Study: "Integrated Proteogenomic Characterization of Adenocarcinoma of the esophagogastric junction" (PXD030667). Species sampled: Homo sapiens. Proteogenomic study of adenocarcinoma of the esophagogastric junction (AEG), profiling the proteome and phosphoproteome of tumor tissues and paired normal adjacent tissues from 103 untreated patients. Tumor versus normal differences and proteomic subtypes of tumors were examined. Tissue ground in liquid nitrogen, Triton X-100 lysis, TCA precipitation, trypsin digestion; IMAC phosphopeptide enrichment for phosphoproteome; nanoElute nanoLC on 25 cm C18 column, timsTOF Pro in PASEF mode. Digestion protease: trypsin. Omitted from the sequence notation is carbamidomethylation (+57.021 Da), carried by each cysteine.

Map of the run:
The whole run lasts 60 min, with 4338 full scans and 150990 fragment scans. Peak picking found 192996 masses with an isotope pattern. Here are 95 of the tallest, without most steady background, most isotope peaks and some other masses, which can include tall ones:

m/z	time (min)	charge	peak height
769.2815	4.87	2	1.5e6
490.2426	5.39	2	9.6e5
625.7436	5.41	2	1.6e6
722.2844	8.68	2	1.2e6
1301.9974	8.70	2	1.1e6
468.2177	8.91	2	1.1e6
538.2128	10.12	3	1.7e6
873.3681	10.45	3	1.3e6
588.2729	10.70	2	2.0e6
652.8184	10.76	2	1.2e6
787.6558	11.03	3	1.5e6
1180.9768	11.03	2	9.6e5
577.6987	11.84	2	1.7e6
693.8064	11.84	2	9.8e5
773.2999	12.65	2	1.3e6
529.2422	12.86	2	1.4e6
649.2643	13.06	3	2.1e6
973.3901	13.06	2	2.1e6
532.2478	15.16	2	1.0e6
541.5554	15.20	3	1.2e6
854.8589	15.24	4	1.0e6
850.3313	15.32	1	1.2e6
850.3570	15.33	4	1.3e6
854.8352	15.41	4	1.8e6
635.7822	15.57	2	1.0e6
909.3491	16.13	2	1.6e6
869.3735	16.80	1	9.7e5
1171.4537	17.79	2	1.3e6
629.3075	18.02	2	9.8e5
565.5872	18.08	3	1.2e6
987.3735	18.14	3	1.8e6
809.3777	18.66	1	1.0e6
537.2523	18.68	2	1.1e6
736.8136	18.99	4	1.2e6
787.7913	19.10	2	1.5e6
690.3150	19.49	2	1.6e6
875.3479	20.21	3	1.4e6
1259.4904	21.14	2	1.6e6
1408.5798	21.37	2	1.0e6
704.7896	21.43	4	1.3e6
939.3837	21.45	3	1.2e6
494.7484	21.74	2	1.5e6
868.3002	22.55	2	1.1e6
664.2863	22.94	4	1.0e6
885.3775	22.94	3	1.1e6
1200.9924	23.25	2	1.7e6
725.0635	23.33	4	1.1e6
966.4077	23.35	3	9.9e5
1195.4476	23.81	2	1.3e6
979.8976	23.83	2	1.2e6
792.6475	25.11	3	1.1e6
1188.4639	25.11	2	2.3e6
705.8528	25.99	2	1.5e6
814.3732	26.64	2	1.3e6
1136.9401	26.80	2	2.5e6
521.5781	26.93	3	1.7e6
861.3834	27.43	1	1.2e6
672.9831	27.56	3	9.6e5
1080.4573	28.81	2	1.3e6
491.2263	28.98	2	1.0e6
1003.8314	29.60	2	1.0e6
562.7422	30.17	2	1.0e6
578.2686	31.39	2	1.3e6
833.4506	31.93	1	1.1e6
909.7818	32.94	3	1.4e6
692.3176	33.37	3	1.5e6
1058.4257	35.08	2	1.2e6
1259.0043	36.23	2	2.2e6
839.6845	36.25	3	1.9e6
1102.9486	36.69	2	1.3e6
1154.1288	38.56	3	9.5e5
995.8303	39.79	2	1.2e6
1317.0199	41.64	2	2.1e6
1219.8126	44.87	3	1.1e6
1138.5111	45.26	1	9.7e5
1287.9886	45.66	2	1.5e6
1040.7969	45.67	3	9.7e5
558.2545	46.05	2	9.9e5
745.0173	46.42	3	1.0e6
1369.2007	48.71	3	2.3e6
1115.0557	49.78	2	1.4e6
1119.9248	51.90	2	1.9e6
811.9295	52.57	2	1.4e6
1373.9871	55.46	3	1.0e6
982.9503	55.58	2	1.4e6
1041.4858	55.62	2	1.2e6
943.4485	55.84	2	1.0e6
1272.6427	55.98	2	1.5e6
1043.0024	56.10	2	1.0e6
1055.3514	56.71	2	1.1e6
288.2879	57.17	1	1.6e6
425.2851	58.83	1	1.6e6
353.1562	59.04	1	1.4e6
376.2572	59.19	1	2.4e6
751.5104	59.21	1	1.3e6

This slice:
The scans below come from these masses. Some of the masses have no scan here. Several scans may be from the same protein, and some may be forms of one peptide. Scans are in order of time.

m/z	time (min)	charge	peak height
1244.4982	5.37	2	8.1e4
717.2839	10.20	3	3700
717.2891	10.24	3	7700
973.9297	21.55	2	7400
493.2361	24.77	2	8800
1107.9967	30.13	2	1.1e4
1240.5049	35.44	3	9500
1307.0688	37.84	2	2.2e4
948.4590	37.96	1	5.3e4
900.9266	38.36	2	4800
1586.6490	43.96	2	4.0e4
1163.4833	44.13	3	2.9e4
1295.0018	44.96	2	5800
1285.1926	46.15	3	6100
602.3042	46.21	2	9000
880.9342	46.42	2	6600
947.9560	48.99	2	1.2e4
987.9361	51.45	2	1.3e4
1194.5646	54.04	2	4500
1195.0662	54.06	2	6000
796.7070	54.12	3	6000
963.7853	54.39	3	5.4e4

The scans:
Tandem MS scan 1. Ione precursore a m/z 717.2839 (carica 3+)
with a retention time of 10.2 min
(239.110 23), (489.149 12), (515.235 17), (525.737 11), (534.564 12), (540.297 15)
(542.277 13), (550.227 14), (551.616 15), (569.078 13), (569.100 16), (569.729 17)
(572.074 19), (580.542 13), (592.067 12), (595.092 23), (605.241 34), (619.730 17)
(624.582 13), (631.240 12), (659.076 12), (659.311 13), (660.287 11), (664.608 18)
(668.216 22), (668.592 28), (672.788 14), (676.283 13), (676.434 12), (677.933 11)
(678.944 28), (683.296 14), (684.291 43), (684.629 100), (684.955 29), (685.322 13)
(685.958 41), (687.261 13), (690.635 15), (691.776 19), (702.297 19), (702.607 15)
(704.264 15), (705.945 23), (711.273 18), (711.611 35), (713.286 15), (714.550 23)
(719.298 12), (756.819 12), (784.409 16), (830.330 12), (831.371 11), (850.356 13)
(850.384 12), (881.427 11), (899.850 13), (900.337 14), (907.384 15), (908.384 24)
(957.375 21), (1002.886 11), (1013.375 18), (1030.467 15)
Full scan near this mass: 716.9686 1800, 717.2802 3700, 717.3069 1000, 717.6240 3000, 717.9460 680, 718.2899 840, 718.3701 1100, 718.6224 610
Peptide: THNS[Phospho]EVEEDDMDKHQQK 85%
Labelled peaks:
m/z 239.110: b2
m/z 489.149: internal EEDD
m/z 515.235: y8++
m/z 540.297: y4
m/z 569.729: b10-H3PO4++
m/z 684.629: parent-H3PO4+++
m/z 711.273: parent-H2O+++
m/z 711.611: parent-NH3+++
m/z 850.356: y14-H3PO4++
m/z 907.384: y15-H3PO4++
m/z 908.384: b8-H3PO4

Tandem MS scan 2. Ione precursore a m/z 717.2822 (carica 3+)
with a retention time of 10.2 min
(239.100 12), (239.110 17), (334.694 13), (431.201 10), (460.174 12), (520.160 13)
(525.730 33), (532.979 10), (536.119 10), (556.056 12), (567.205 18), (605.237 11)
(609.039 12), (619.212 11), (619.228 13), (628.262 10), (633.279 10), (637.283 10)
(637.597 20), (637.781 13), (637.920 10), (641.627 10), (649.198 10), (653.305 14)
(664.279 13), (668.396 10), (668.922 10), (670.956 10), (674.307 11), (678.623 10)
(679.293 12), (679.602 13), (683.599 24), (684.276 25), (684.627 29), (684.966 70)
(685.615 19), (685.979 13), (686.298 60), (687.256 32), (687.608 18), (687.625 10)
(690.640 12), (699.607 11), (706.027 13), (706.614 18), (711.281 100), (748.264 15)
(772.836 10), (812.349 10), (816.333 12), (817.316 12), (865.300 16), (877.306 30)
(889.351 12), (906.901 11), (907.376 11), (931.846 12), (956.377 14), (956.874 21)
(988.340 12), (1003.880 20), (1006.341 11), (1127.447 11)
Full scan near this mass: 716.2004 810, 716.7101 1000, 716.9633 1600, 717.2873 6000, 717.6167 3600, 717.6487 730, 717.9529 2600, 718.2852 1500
Peptide: THNS[Phospho]EVEEDDMDKHQQK 98%
Labelled peaks:
m/z 239.110: b2
m/z 334.694: y5++
m/z 520.160: b4
m/z 628.262: y10-H2O++
m/z 637.283: y10++
m/z 637.781: y10++ M+1
m/z 637.920: y15+++
m/z 649.198: b5
m/z 668.396: y5
m/z 684.627: parent-H3PO4+++
m/z 684.966: parent-H3PO4+++ M+1
m/z 711.281: parent-H2O+++
m/z 748.264: b6
m/z 865.300: b14-H2O++
m/z 877.306: b7
m/z 889.351: b15-H3PO4++
m/z 907.376: y15-H3PO4++
m/z 956.377: y15++
m/z 956.874: y15++ M+1
m/z 988.340: b8-H2O
m/z 1006.341: b8

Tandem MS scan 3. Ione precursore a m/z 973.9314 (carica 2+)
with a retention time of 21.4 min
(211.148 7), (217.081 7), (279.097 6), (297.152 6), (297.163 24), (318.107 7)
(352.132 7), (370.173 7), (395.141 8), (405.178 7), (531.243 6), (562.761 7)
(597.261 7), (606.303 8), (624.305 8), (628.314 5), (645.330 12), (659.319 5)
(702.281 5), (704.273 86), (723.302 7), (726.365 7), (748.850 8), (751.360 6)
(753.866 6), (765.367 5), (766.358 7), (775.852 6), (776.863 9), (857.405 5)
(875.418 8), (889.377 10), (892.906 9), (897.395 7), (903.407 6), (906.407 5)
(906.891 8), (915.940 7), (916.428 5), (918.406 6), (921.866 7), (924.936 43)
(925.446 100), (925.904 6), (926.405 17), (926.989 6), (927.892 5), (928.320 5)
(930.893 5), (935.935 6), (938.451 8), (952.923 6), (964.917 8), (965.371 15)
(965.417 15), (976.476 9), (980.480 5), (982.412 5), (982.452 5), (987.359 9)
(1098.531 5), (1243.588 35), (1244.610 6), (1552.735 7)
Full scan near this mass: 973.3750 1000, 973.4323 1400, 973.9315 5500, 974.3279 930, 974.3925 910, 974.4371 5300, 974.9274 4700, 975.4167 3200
Peptide: RAS[Phospho]PPDPSPSPSAASASER 60%
Labelled peaks:
m/z 297.163: b3-H3PO4
m/z 395.141: b3
m/z 606.303: b6-H3PO4
m/z 704.273: b6
m/z 776.863: y16++
m/z 857.405: y9-H2O
m/z 875.418: y9
m/z 924.936: parent-H3PO4++
m/z 964.917: parent-H2O++
m/z 965.417: parent-NH3++
m/z 1243.588: y13

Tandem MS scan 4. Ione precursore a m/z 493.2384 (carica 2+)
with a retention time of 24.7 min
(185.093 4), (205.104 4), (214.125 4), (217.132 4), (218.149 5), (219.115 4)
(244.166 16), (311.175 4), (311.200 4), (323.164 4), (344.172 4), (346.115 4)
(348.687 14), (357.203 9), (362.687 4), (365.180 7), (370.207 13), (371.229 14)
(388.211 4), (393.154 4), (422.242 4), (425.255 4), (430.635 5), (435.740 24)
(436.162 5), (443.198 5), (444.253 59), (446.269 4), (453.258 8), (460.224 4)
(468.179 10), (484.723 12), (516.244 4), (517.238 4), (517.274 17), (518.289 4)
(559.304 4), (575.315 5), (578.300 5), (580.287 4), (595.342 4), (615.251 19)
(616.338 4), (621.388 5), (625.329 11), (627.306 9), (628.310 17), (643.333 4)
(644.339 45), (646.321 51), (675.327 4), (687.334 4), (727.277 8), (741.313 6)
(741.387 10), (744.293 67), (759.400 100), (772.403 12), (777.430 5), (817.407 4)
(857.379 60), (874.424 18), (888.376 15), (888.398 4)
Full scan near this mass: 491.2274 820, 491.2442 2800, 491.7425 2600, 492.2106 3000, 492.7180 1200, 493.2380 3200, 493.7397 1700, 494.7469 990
Peptide: KLEFGS[Phospho]PK 99%
Labelled peaks:
m/z 244.166: y2
m/z 370.207: y4-H3PO4
m/z 371.229: b3
m/z 393.154: y3-H2O
m/z 444.253: parent-H3PO4++
m/z 468.179: y4
m/z 484.723: parent-NH3++
m/z 517.274: y5-H3PO4
m/z 518.289: b4
m/z 575.315: b5
m/z 615.251: y5
m/z 644.339: b6-H3PO4
m/z 646.321: y6-H3PO4
m/z 727.277: y6-NH3
m/z 741.387: b7-H3PO4
m/z 744.293: y6
m/z 759.400: y7-H3PO4
m/z 857.379: y7

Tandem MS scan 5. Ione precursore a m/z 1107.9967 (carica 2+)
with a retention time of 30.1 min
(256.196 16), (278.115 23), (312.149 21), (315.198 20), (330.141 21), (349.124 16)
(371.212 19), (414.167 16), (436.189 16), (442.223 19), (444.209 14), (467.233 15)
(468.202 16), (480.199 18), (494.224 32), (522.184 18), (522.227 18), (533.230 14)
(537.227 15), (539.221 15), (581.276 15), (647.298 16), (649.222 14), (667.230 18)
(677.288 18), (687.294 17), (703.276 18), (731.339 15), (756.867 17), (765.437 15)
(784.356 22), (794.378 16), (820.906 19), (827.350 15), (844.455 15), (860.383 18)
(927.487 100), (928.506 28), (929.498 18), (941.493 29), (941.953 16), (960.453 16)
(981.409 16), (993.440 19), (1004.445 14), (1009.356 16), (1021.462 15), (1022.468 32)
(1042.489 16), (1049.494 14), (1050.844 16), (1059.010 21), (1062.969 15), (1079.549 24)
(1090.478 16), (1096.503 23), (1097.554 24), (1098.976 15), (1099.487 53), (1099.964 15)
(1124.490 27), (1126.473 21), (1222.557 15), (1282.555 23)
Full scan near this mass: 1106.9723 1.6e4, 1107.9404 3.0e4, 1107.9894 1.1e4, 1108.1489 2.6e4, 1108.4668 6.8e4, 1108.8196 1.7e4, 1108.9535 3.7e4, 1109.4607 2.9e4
Peptide: unknown

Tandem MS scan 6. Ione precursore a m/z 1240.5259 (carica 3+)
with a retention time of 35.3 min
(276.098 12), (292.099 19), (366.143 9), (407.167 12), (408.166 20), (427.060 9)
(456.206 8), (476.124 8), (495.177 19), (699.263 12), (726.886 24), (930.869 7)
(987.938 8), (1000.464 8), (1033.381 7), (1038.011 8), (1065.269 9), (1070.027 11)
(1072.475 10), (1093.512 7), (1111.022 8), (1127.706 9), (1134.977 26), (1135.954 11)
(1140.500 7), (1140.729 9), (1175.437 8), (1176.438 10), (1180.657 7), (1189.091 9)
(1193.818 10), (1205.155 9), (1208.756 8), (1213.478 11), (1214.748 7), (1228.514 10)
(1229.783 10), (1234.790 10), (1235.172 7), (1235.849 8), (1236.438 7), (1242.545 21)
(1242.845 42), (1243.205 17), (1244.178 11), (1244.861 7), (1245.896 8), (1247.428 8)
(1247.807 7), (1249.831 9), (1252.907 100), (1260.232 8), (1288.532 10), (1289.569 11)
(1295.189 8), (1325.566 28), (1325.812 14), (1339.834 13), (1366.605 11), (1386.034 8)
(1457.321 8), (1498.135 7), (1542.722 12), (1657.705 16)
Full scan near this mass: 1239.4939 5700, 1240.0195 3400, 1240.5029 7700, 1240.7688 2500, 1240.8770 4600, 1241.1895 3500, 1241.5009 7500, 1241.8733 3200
Peptide: no confident match

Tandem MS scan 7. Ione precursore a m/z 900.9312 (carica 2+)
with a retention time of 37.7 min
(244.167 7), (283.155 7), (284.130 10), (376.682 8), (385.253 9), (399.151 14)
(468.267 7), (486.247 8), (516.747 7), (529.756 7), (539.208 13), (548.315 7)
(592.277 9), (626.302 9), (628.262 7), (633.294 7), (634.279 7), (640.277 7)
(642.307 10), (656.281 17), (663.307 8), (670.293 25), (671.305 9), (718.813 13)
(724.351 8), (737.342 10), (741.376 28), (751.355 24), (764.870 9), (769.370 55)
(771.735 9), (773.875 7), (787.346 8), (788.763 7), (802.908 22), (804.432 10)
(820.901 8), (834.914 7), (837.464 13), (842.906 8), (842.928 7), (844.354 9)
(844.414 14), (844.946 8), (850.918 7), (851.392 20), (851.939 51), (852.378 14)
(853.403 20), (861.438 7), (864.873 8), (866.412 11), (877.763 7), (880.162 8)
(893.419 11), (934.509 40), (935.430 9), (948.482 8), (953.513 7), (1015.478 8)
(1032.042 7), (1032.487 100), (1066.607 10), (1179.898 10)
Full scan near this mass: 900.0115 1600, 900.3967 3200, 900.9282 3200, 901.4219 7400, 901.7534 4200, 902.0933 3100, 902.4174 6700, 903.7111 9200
Peptide: VPGEDGTLPPTQGS[Phospho]PLR 85%
Labelled peaks:
m/z 385.253: y3
m/z 399.151: internal PGED
m/z 516.747: y9++
m/z 656.281: b7
m/z 737.342: y6
m/z 741.376: a8
m/z 751.355: b8-H2O
m/z 769.370: b8
m/z 837.464: y8-H3PO4
m/z 851.392: y16++
m/z 851.939: parent-H3PO4++
m/z 866.412: b9
m/z 934.509: y9-H3PO4
m/z 935.430: y8
m/z 1015.478: y9-NH3
m/z 1032.487: y9

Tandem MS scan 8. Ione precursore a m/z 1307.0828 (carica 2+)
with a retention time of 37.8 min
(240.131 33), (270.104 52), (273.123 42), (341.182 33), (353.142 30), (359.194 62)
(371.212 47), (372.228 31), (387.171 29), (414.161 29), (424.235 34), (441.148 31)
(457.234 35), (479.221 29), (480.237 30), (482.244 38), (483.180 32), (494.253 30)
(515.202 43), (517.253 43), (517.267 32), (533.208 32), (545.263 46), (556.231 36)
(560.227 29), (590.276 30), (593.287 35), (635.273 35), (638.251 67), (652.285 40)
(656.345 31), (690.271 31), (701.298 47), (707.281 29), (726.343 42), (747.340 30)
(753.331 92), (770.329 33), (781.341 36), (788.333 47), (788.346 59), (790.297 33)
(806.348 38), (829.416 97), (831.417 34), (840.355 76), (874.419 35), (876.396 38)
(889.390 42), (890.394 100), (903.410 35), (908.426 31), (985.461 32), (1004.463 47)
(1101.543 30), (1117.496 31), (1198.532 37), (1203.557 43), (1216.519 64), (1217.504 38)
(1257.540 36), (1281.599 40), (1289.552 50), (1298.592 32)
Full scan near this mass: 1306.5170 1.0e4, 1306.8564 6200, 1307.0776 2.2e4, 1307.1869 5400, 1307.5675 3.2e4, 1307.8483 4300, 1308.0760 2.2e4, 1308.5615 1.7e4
Peptide: VTGTEGSSSTLVDYTSTSSTGGS[Phospho]PVR 85%
Labelled peaks:
m/z 240.131: b3-H2O
m/z 341.182: b4-H2O
m/z 359.194: b4
m/z 545.263: b6
m/z 652.285: y6
m/z 701.298: b8-H2O
m/z 753.331: y7
m/z 788.333: y15-H2O++
m/z 788.346: b9-H2O
m/z 806.348: b9
m/z 829.416: y9-H3PO4
m/z 840.355: y8
m/z 889.390: b10-H2O
m/z 1101.543: b12-H2O
m/z 1198.532: y12-H2O
m/z 1216.519: y12
m/z 1257.540: y25++
m/z 1281.599: y13-H3PO4
m/z 1298.592: parent-NH3++

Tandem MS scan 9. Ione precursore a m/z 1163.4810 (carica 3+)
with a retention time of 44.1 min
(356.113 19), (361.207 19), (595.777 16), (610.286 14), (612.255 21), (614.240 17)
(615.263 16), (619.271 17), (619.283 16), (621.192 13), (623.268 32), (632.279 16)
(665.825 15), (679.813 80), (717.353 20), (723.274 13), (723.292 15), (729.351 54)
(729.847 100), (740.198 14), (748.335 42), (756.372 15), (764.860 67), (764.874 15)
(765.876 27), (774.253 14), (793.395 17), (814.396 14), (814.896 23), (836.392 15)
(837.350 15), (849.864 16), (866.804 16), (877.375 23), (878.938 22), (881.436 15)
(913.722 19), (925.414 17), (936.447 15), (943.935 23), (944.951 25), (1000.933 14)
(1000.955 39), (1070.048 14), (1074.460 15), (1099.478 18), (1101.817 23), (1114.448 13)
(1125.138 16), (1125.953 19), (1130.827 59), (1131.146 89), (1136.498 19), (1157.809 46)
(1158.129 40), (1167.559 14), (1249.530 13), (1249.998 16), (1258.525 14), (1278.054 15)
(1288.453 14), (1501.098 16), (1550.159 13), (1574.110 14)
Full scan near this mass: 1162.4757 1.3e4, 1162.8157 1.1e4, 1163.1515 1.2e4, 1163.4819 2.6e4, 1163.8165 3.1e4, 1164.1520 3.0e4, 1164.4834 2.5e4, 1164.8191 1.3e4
Peptide: unknown

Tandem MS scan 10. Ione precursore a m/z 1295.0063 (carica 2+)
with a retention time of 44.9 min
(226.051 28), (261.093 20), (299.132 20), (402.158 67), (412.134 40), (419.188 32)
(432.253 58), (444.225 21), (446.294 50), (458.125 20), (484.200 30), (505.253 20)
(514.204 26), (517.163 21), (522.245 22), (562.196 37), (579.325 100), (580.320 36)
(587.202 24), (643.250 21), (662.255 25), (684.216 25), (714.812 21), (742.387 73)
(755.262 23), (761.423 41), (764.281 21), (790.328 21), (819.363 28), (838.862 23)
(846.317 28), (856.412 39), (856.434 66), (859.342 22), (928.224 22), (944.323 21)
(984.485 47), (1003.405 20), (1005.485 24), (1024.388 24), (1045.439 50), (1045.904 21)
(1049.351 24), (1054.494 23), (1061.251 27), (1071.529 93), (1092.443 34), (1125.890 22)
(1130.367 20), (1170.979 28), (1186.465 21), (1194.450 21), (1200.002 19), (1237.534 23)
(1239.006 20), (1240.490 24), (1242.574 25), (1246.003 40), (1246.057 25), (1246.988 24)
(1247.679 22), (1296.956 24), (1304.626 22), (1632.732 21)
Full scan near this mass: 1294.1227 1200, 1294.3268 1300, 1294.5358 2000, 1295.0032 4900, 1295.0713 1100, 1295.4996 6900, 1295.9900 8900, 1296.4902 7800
Peptide: NSAECVS[Phospho]EDDTTESQNYFGSLR 60%; else NSAECVSEDDT[Phospho]TESQNYFGSLR 20%; else NSAECVSEDDTT[Phospho]ESQNYFGSLR 10%
The doubt is over which residue is modified.
Labelled peaks for the leading candidate:
m/z 402.158: b4
m/z 432.253: y4
m/z 562.196: b5
m/z 579.325: y5
m/z 643.250: b6-H2O
m/z 742.387: y6
m/z 856.434: y7
m/z 859.342: b8-H3PO4
m/z 984.485: y8
m/z 1045.439: y18-H3PO4++
m/z 1054.494: y9-NH3
m/z 1071.529: y9
m/z 1194.450: y20++
m/z 1246.003: parent-H3PO4++
m/z 1632.732: y14

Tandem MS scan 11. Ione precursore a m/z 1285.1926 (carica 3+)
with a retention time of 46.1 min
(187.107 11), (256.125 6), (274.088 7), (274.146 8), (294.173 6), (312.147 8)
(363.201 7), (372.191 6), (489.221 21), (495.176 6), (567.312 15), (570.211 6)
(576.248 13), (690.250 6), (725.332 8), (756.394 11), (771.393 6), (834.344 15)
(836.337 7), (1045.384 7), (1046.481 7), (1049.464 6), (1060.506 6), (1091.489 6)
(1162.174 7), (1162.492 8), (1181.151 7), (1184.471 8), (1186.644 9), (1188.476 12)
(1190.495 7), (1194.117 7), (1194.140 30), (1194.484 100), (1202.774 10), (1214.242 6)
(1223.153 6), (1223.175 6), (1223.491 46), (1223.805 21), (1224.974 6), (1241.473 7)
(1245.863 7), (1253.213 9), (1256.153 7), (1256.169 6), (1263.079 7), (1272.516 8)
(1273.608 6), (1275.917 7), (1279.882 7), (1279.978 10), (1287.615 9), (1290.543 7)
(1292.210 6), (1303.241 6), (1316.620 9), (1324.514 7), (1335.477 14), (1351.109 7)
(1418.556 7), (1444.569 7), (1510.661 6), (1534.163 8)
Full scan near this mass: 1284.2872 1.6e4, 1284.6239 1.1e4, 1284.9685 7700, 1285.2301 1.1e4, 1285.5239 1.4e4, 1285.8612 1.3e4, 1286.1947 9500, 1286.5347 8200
Peptide: unidentified

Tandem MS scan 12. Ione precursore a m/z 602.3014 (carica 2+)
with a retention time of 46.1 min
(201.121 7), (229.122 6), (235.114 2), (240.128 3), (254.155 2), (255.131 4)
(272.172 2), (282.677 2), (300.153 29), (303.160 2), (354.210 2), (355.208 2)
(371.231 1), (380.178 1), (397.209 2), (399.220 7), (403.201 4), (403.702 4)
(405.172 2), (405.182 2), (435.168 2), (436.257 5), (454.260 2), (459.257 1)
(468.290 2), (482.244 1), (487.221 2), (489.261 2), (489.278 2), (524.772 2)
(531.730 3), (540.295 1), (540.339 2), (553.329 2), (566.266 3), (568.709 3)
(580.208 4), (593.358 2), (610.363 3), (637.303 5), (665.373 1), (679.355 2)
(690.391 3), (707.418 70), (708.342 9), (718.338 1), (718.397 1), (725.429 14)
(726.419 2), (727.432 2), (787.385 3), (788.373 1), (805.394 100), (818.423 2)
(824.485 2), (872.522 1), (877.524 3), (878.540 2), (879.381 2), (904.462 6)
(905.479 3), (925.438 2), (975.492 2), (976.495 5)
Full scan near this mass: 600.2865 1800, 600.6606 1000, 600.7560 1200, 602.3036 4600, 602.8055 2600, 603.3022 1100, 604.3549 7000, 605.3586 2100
Peptide: DLAVPAALT[Phospho]PR 99%
Labelled peaks:
m/z 201.121: a2
m/z 272.172: y2
m/z 300.153: b3
m/z 354.210: y7-H3PO4++
m/z 355.208: y3-H3PO4
m/z 371.231: a4
m/z 399.220: b4
m/z 403.201: y7++
m/z 435.168: y3-H2O
m/z 468.290: y4-H3PO4
m/z 566.266: y4
m/z 610.363: y6-H3PO4
m/z 637.303: y5
m/z 707.418: y7-H3PO4
m/z 708.342: y6
m/z 787.385: y7-H2O
m/z 788.373: y7-NH3
m/z 805.394: y7
m/z 877.524: y9-H3PO4
m/z 904.462: y8
m/z 975.492: y9

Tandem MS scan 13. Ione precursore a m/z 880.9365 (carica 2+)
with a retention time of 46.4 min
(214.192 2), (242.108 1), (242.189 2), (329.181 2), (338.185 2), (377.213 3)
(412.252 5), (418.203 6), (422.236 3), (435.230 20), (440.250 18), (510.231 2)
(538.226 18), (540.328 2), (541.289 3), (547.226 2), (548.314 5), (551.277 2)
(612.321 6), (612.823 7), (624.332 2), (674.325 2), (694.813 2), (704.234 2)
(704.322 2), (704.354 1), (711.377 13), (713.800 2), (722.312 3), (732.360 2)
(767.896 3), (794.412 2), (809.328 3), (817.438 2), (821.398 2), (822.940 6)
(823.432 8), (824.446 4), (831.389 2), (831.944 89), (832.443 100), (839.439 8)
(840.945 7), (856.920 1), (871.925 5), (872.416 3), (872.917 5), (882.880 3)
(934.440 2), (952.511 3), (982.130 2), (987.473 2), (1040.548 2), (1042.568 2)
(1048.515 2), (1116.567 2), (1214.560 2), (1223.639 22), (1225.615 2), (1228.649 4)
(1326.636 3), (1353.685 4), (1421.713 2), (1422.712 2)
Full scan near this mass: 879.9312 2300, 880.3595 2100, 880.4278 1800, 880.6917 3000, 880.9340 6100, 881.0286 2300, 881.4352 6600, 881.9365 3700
Peptide: KLS[Phospho]EPSSLQYLPYR 99%
Labelled peaks:
m/z 214.192: a2
m/z 242.189: b2
m/z 329.181: internal SLQ
m/z 338.185: y2
m/z 418.203: y3-NH3
m/z 435.230: y3
m/z 440.250: b4-H3PO4
m/z 510.231: a4
m/z 538.226: b4
m/z 548.314: y4
m/z 612.321: y10++
m/z 612.823: y10++ M+1
m/z 624.332: b6-H3PO4
m/z 711.377: y5
m/z 722.312: b6
m/z 767.896: y13-H3PO4++
m/z 809.328: b7
m/z 824.446: b8-H3PO4
m/z 831.944: parent-H3PO4++
m/z 832.443: parent-H3PO4++ M+1
m/z 839.439: y6
m/z 871.925: parent-H2O++
m/z 872.416: parent-NH3++
m/z 872.917: parent-NH3++ M+1
m/z 952.511: y7
m/z 1223.639: y10
m/z 1228.649: b11-H3PO4
m/z 1326.636: b11
m/z 1421.713: y12-H3PO4
m/z 1422.712: y12-H3PO4 M+1

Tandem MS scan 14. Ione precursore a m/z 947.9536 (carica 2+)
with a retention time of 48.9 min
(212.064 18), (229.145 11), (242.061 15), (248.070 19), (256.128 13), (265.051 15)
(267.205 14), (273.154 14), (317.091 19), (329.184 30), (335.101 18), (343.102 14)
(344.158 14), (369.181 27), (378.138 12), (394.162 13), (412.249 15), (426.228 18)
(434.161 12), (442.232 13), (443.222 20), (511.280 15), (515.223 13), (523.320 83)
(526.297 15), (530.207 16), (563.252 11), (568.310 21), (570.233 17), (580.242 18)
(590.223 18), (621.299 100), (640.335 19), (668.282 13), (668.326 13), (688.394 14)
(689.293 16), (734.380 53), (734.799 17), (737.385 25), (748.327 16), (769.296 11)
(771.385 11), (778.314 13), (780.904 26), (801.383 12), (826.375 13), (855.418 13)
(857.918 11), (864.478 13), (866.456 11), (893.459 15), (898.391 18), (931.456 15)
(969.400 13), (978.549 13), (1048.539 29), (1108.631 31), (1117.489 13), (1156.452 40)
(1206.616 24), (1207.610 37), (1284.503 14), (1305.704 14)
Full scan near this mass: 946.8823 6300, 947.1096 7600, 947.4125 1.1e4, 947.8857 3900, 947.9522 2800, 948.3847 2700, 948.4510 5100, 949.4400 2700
Peptide: SCSSPAVSAVSQLPLS[Phospho]PK 90%
Labelled peaks:
m/z 248.070: b2
m/z 256.128: internal SPA
m/z 317.091: b3-H2O
m/z 329.184: internal SQL
m/z 335.101: b3
m/z 523.320: y5-H3PO4
m/z 590.223: b6
m/z 621.299: y5
m/z 688.394: y14-H3PO4++
m/z 689.293: b7
m/z 734.380: y6
m/z 737.385: y14++
m/z 780.904: y15++
m/z 931.456: y8-H2O
m/z 1048.539: y9
m/z 1108.631: y11-H3PO4
m/z 1206.616: y11

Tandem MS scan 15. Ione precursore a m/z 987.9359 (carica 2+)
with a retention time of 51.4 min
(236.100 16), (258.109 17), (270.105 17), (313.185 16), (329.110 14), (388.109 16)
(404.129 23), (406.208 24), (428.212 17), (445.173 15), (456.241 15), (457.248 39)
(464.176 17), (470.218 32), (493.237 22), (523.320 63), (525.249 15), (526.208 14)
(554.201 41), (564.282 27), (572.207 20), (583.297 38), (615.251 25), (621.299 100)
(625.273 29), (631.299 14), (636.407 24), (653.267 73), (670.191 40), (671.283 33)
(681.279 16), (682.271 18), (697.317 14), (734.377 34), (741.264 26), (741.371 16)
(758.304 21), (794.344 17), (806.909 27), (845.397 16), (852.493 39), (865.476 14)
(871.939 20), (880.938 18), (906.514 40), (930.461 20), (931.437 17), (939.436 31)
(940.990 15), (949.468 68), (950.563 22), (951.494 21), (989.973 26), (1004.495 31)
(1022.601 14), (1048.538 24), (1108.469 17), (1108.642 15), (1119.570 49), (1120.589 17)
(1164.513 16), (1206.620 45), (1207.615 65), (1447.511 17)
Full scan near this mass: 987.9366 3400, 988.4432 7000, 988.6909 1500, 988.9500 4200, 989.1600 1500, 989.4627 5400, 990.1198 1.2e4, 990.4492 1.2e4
Against scan 14, this peptide measures about 79.96 Da heavier. Shared peaks include scan 14's y5, y6, y9 and y11. Shifted by that mass: scan 14's b6 to 670.191.
Peptide: S[Phospho]CSSPAVSAVSQLPLS[Phospho]PK 55%; else SCSS[Phospho]PAVSAVSQLPLS[Phospho]PK 35%; else SCS[Phospho]SPAVSAVSQLPLS[Phospho]PK 10%
The doubt is over which residue is modified.
Labelled peaks for the leading candidate:
m/z 313.185: y3-H3PO4
m/z 404.129: b4-H3PO4
m/z 523.320: y5-H3PO4
m/z 572.207: b6-H3PO4
m/z 621.299: y5
m/z 636.407: y6-H3PO4
m/z 670.191: b6
m/z 671.283: b7-H3PO4
m/z 734.377: y6
m/z 758.304: b8-H3PO4
m/z 845.397: y7-NH3
m/z 949.468: y8
m/z 950.563: y9-H3PO4
m/z 1048.538: y9
m/z 1108.642: y11-H3PO4
m/z 1119.570: y10
m/z 1206.620: y11
m/z 1207.615: y11 M+1

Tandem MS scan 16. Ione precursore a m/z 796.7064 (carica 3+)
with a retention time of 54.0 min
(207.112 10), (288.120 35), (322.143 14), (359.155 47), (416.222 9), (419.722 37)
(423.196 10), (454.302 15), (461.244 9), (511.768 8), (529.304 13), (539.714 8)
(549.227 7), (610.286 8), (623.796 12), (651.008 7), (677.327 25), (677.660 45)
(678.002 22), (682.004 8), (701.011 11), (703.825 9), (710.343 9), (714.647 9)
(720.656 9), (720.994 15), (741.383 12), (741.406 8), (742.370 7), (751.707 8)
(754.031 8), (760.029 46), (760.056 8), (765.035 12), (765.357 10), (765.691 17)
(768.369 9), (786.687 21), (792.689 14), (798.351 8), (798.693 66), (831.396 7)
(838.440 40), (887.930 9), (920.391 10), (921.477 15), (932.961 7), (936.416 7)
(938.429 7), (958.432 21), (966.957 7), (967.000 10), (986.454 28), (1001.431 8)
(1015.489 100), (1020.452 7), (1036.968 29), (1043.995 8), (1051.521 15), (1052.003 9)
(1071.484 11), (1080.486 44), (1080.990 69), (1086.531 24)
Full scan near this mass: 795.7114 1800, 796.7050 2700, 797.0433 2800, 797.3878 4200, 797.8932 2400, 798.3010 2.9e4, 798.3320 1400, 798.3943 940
Peptide: SEAAPASLEGGSLKS[Phospho]PPPFFYR 45%; else SEAAPASLEGGSLKSPPPFFY[Phospho]R 40%
The doubt is over which residue is modified.
Labelled peaks for the leading candidate:
m/z 288.120: b3
m/z 359.155: b4
m/z 701.011: y19+++
m/z 831.396: y14++
m/z 887.930: y15++
m/z 966.957: y17++
m/z 1015.489: y18++
m/z 1086.531: y20++

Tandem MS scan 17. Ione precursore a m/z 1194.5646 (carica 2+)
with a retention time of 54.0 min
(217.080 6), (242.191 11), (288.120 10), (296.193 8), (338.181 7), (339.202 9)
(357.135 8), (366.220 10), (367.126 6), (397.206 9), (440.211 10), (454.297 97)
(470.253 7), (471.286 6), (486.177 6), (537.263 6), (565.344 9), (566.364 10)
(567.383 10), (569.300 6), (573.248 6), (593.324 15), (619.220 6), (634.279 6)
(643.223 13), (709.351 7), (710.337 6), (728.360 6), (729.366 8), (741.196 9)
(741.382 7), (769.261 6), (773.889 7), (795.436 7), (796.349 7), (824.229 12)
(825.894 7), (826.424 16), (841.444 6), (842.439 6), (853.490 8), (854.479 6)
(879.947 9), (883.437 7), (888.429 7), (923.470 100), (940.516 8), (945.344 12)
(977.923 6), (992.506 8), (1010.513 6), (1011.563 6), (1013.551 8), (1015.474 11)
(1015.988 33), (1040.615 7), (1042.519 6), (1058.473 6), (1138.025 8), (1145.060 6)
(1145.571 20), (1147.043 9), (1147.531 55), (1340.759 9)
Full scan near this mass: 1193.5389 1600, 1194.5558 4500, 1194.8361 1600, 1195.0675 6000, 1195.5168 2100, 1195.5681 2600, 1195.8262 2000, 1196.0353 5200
Peptide: SEAAPASLEGGSLKS[Phospho]PPPFFYR 65%; else SEAAPASLEGGS[Phospho]LKSPPPFFYR 20%
The doubt is over which residue is modified.
Labelled peaks for the leading candidate:
m/z 217.080: b2
m/z 288.120: b3
m/z 338.181: y2
m/z 709.351: b8-H2O
m/z 729.366: y5
m/z 826.424: y6
m/z 923.470: y7
m/z 992.506: y8-H3PO4
m/z 1015.474: y18++
m/z 1145.571: parent-H3PO4++

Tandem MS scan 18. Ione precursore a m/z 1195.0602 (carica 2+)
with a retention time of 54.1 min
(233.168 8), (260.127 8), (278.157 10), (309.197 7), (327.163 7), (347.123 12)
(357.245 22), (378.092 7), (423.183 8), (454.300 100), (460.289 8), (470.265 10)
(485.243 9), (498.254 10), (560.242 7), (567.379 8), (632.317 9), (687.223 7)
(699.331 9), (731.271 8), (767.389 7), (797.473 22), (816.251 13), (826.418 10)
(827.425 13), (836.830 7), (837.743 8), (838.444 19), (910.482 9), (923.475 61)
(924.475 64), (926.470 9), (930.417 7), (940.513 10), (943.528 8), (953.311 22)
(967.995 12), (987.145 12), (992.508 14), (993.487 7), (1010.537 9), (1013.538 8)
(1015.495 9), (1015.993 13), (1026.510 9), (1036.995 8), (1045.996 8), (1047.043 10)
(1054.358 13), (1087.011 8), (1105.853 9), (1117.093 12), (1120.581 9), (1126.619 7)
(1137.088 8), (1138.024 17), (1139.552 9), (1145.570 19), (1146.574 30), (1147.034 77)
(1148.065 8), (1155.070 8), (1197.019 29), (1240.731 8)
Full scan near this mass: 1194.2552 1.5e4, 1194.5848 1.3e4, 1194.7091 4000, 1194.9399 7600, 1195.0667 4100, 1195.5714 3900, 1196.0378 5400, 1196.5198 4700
Peptide: SEAAPASLEGGSLKS[Phospho]PPPFFYR with an M+1 precursor 60%
Labelled peaks:
m/z 260.127: a3
m/z 485.243: y3
m/z 632.317: y4
m/z 826.418: y6
m/z 827.425: y6 M+1
m/z 923.475: y7
m/z 924.475: y7 M+1
m/z 992.508: y8-H3PO4
m/z 1015.495: y18++
m/z 1015.993: y18++ M+1
m/z 1120.581: y9-H3PO4
m/z 1145.570: parent-H3PO4++

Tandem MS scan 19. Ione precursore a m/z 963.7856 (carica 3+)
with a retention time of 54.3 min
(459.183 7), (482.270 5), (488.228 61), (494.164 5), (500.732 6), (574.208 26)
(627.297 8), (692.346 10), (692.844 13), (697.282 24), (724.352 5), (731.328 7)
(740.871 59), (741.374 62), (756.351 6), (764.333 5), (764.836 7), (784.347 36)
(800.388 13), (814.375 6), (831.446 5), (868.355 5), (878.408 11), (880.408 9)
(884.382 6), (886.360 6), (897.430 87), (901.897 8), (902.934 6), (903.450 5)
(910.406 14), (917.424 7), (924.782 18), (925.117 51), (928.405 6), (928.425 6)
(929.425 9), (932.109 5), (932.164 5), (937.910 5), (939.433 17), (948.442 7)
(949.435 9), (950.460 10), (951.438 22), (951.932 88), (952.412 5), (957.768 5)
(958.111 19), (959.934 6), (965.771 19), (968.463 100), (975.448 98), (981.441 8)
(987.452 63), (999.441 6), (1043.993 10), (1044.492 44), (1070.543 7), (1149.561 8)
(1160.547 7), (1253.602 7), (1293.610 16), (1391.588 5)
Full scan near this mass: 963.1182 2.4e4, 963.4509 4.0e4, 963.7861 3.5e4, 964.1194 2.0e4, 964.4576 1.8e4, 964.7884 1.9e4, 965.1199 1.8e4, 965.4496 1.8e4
Peptide: unassigned

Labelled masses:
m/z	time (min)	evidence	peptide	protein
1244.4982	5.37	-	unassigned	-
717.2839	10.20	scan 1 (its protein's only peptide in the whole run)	THNS[Phospho]EVEEDDMDKHQQK	JAG1 (rests on one peptide)
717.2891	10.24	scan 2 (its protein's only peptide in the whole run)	THNS[Phospho]EVEEDDMDKHQQK	JAG1 (rests on one peptide)
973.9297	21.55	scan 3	RAS[Phospho]PPDPSPSPSAASASER (uncertain)	ICE1, if the peptide is right
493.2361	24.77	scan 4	KLEFGS[Phospho]PK	SSH1
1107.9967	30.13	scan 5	unassigned	-
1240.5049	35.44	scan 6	unassigned	-
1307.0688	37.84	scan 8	VTGTEGSSSTLVDYTSTSSTGGS[Phospho]PVR	RBBP6
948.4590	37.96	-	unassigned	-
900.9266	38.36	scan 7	VPGEDGTLPPTQGS[Phospho]PLR	ICE1
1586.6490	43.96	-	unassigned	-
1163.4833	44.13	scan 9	unassigned	-
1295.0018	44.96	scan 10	NSAECVS[Phospho]EDDTTESQNYFGSLR (site uncertain)	ICE1
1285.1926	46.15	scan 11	unassigned	-
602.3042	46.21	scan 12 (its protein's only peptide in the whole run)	DLAVPAALT[Phospho]PR	NUP210 (rests on one peptide)
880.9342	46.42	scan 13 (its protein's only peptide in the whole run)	KLS[Phospho]EPSSLQYLPYR	HMGCR (rests on one peptide)
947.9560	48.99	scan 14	SCSSPAVSAVSQLPLS[Phospho]PK	ICE1
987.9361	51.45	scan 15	S[Phospho]CSSPAVSAVSQLPLS[Phospho]PK (site uncertain)	ICE1
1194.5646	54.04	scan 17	SEAAPASLEGGSLKS[Phospho]PPPFFYR (site uncertain)	SSH1
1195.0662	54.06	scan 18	SEAAPASLEGGSLKS[Phospho]PPPFFYR with an M+1 precursor (uncertain)	SSH1, if the peptide is right
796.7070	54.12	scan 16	SEAAPASLEGGSLKS[Phospho]PPPFFYR (site uncertain)	SSH1
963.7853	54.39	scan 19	unassigned	-

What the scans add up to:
- Scans 4, 16 and 17: 2 peptides of Protein phosphatase Slingshot homolog 1 (SSH1, Q8WYL5). These scans cover residues 571-578 and 883-904 of its 1049 residues. Scan 18 may belong here too.
- Scans 7, 10, 14 and 15: 3 peptides of Little elongation complex subunit 1 (ICE1, Q9Y2F5). These scans cover residues 242-258, 387-408 and 1888-1905 of its 2266 residues. Scan 3 may belong here too.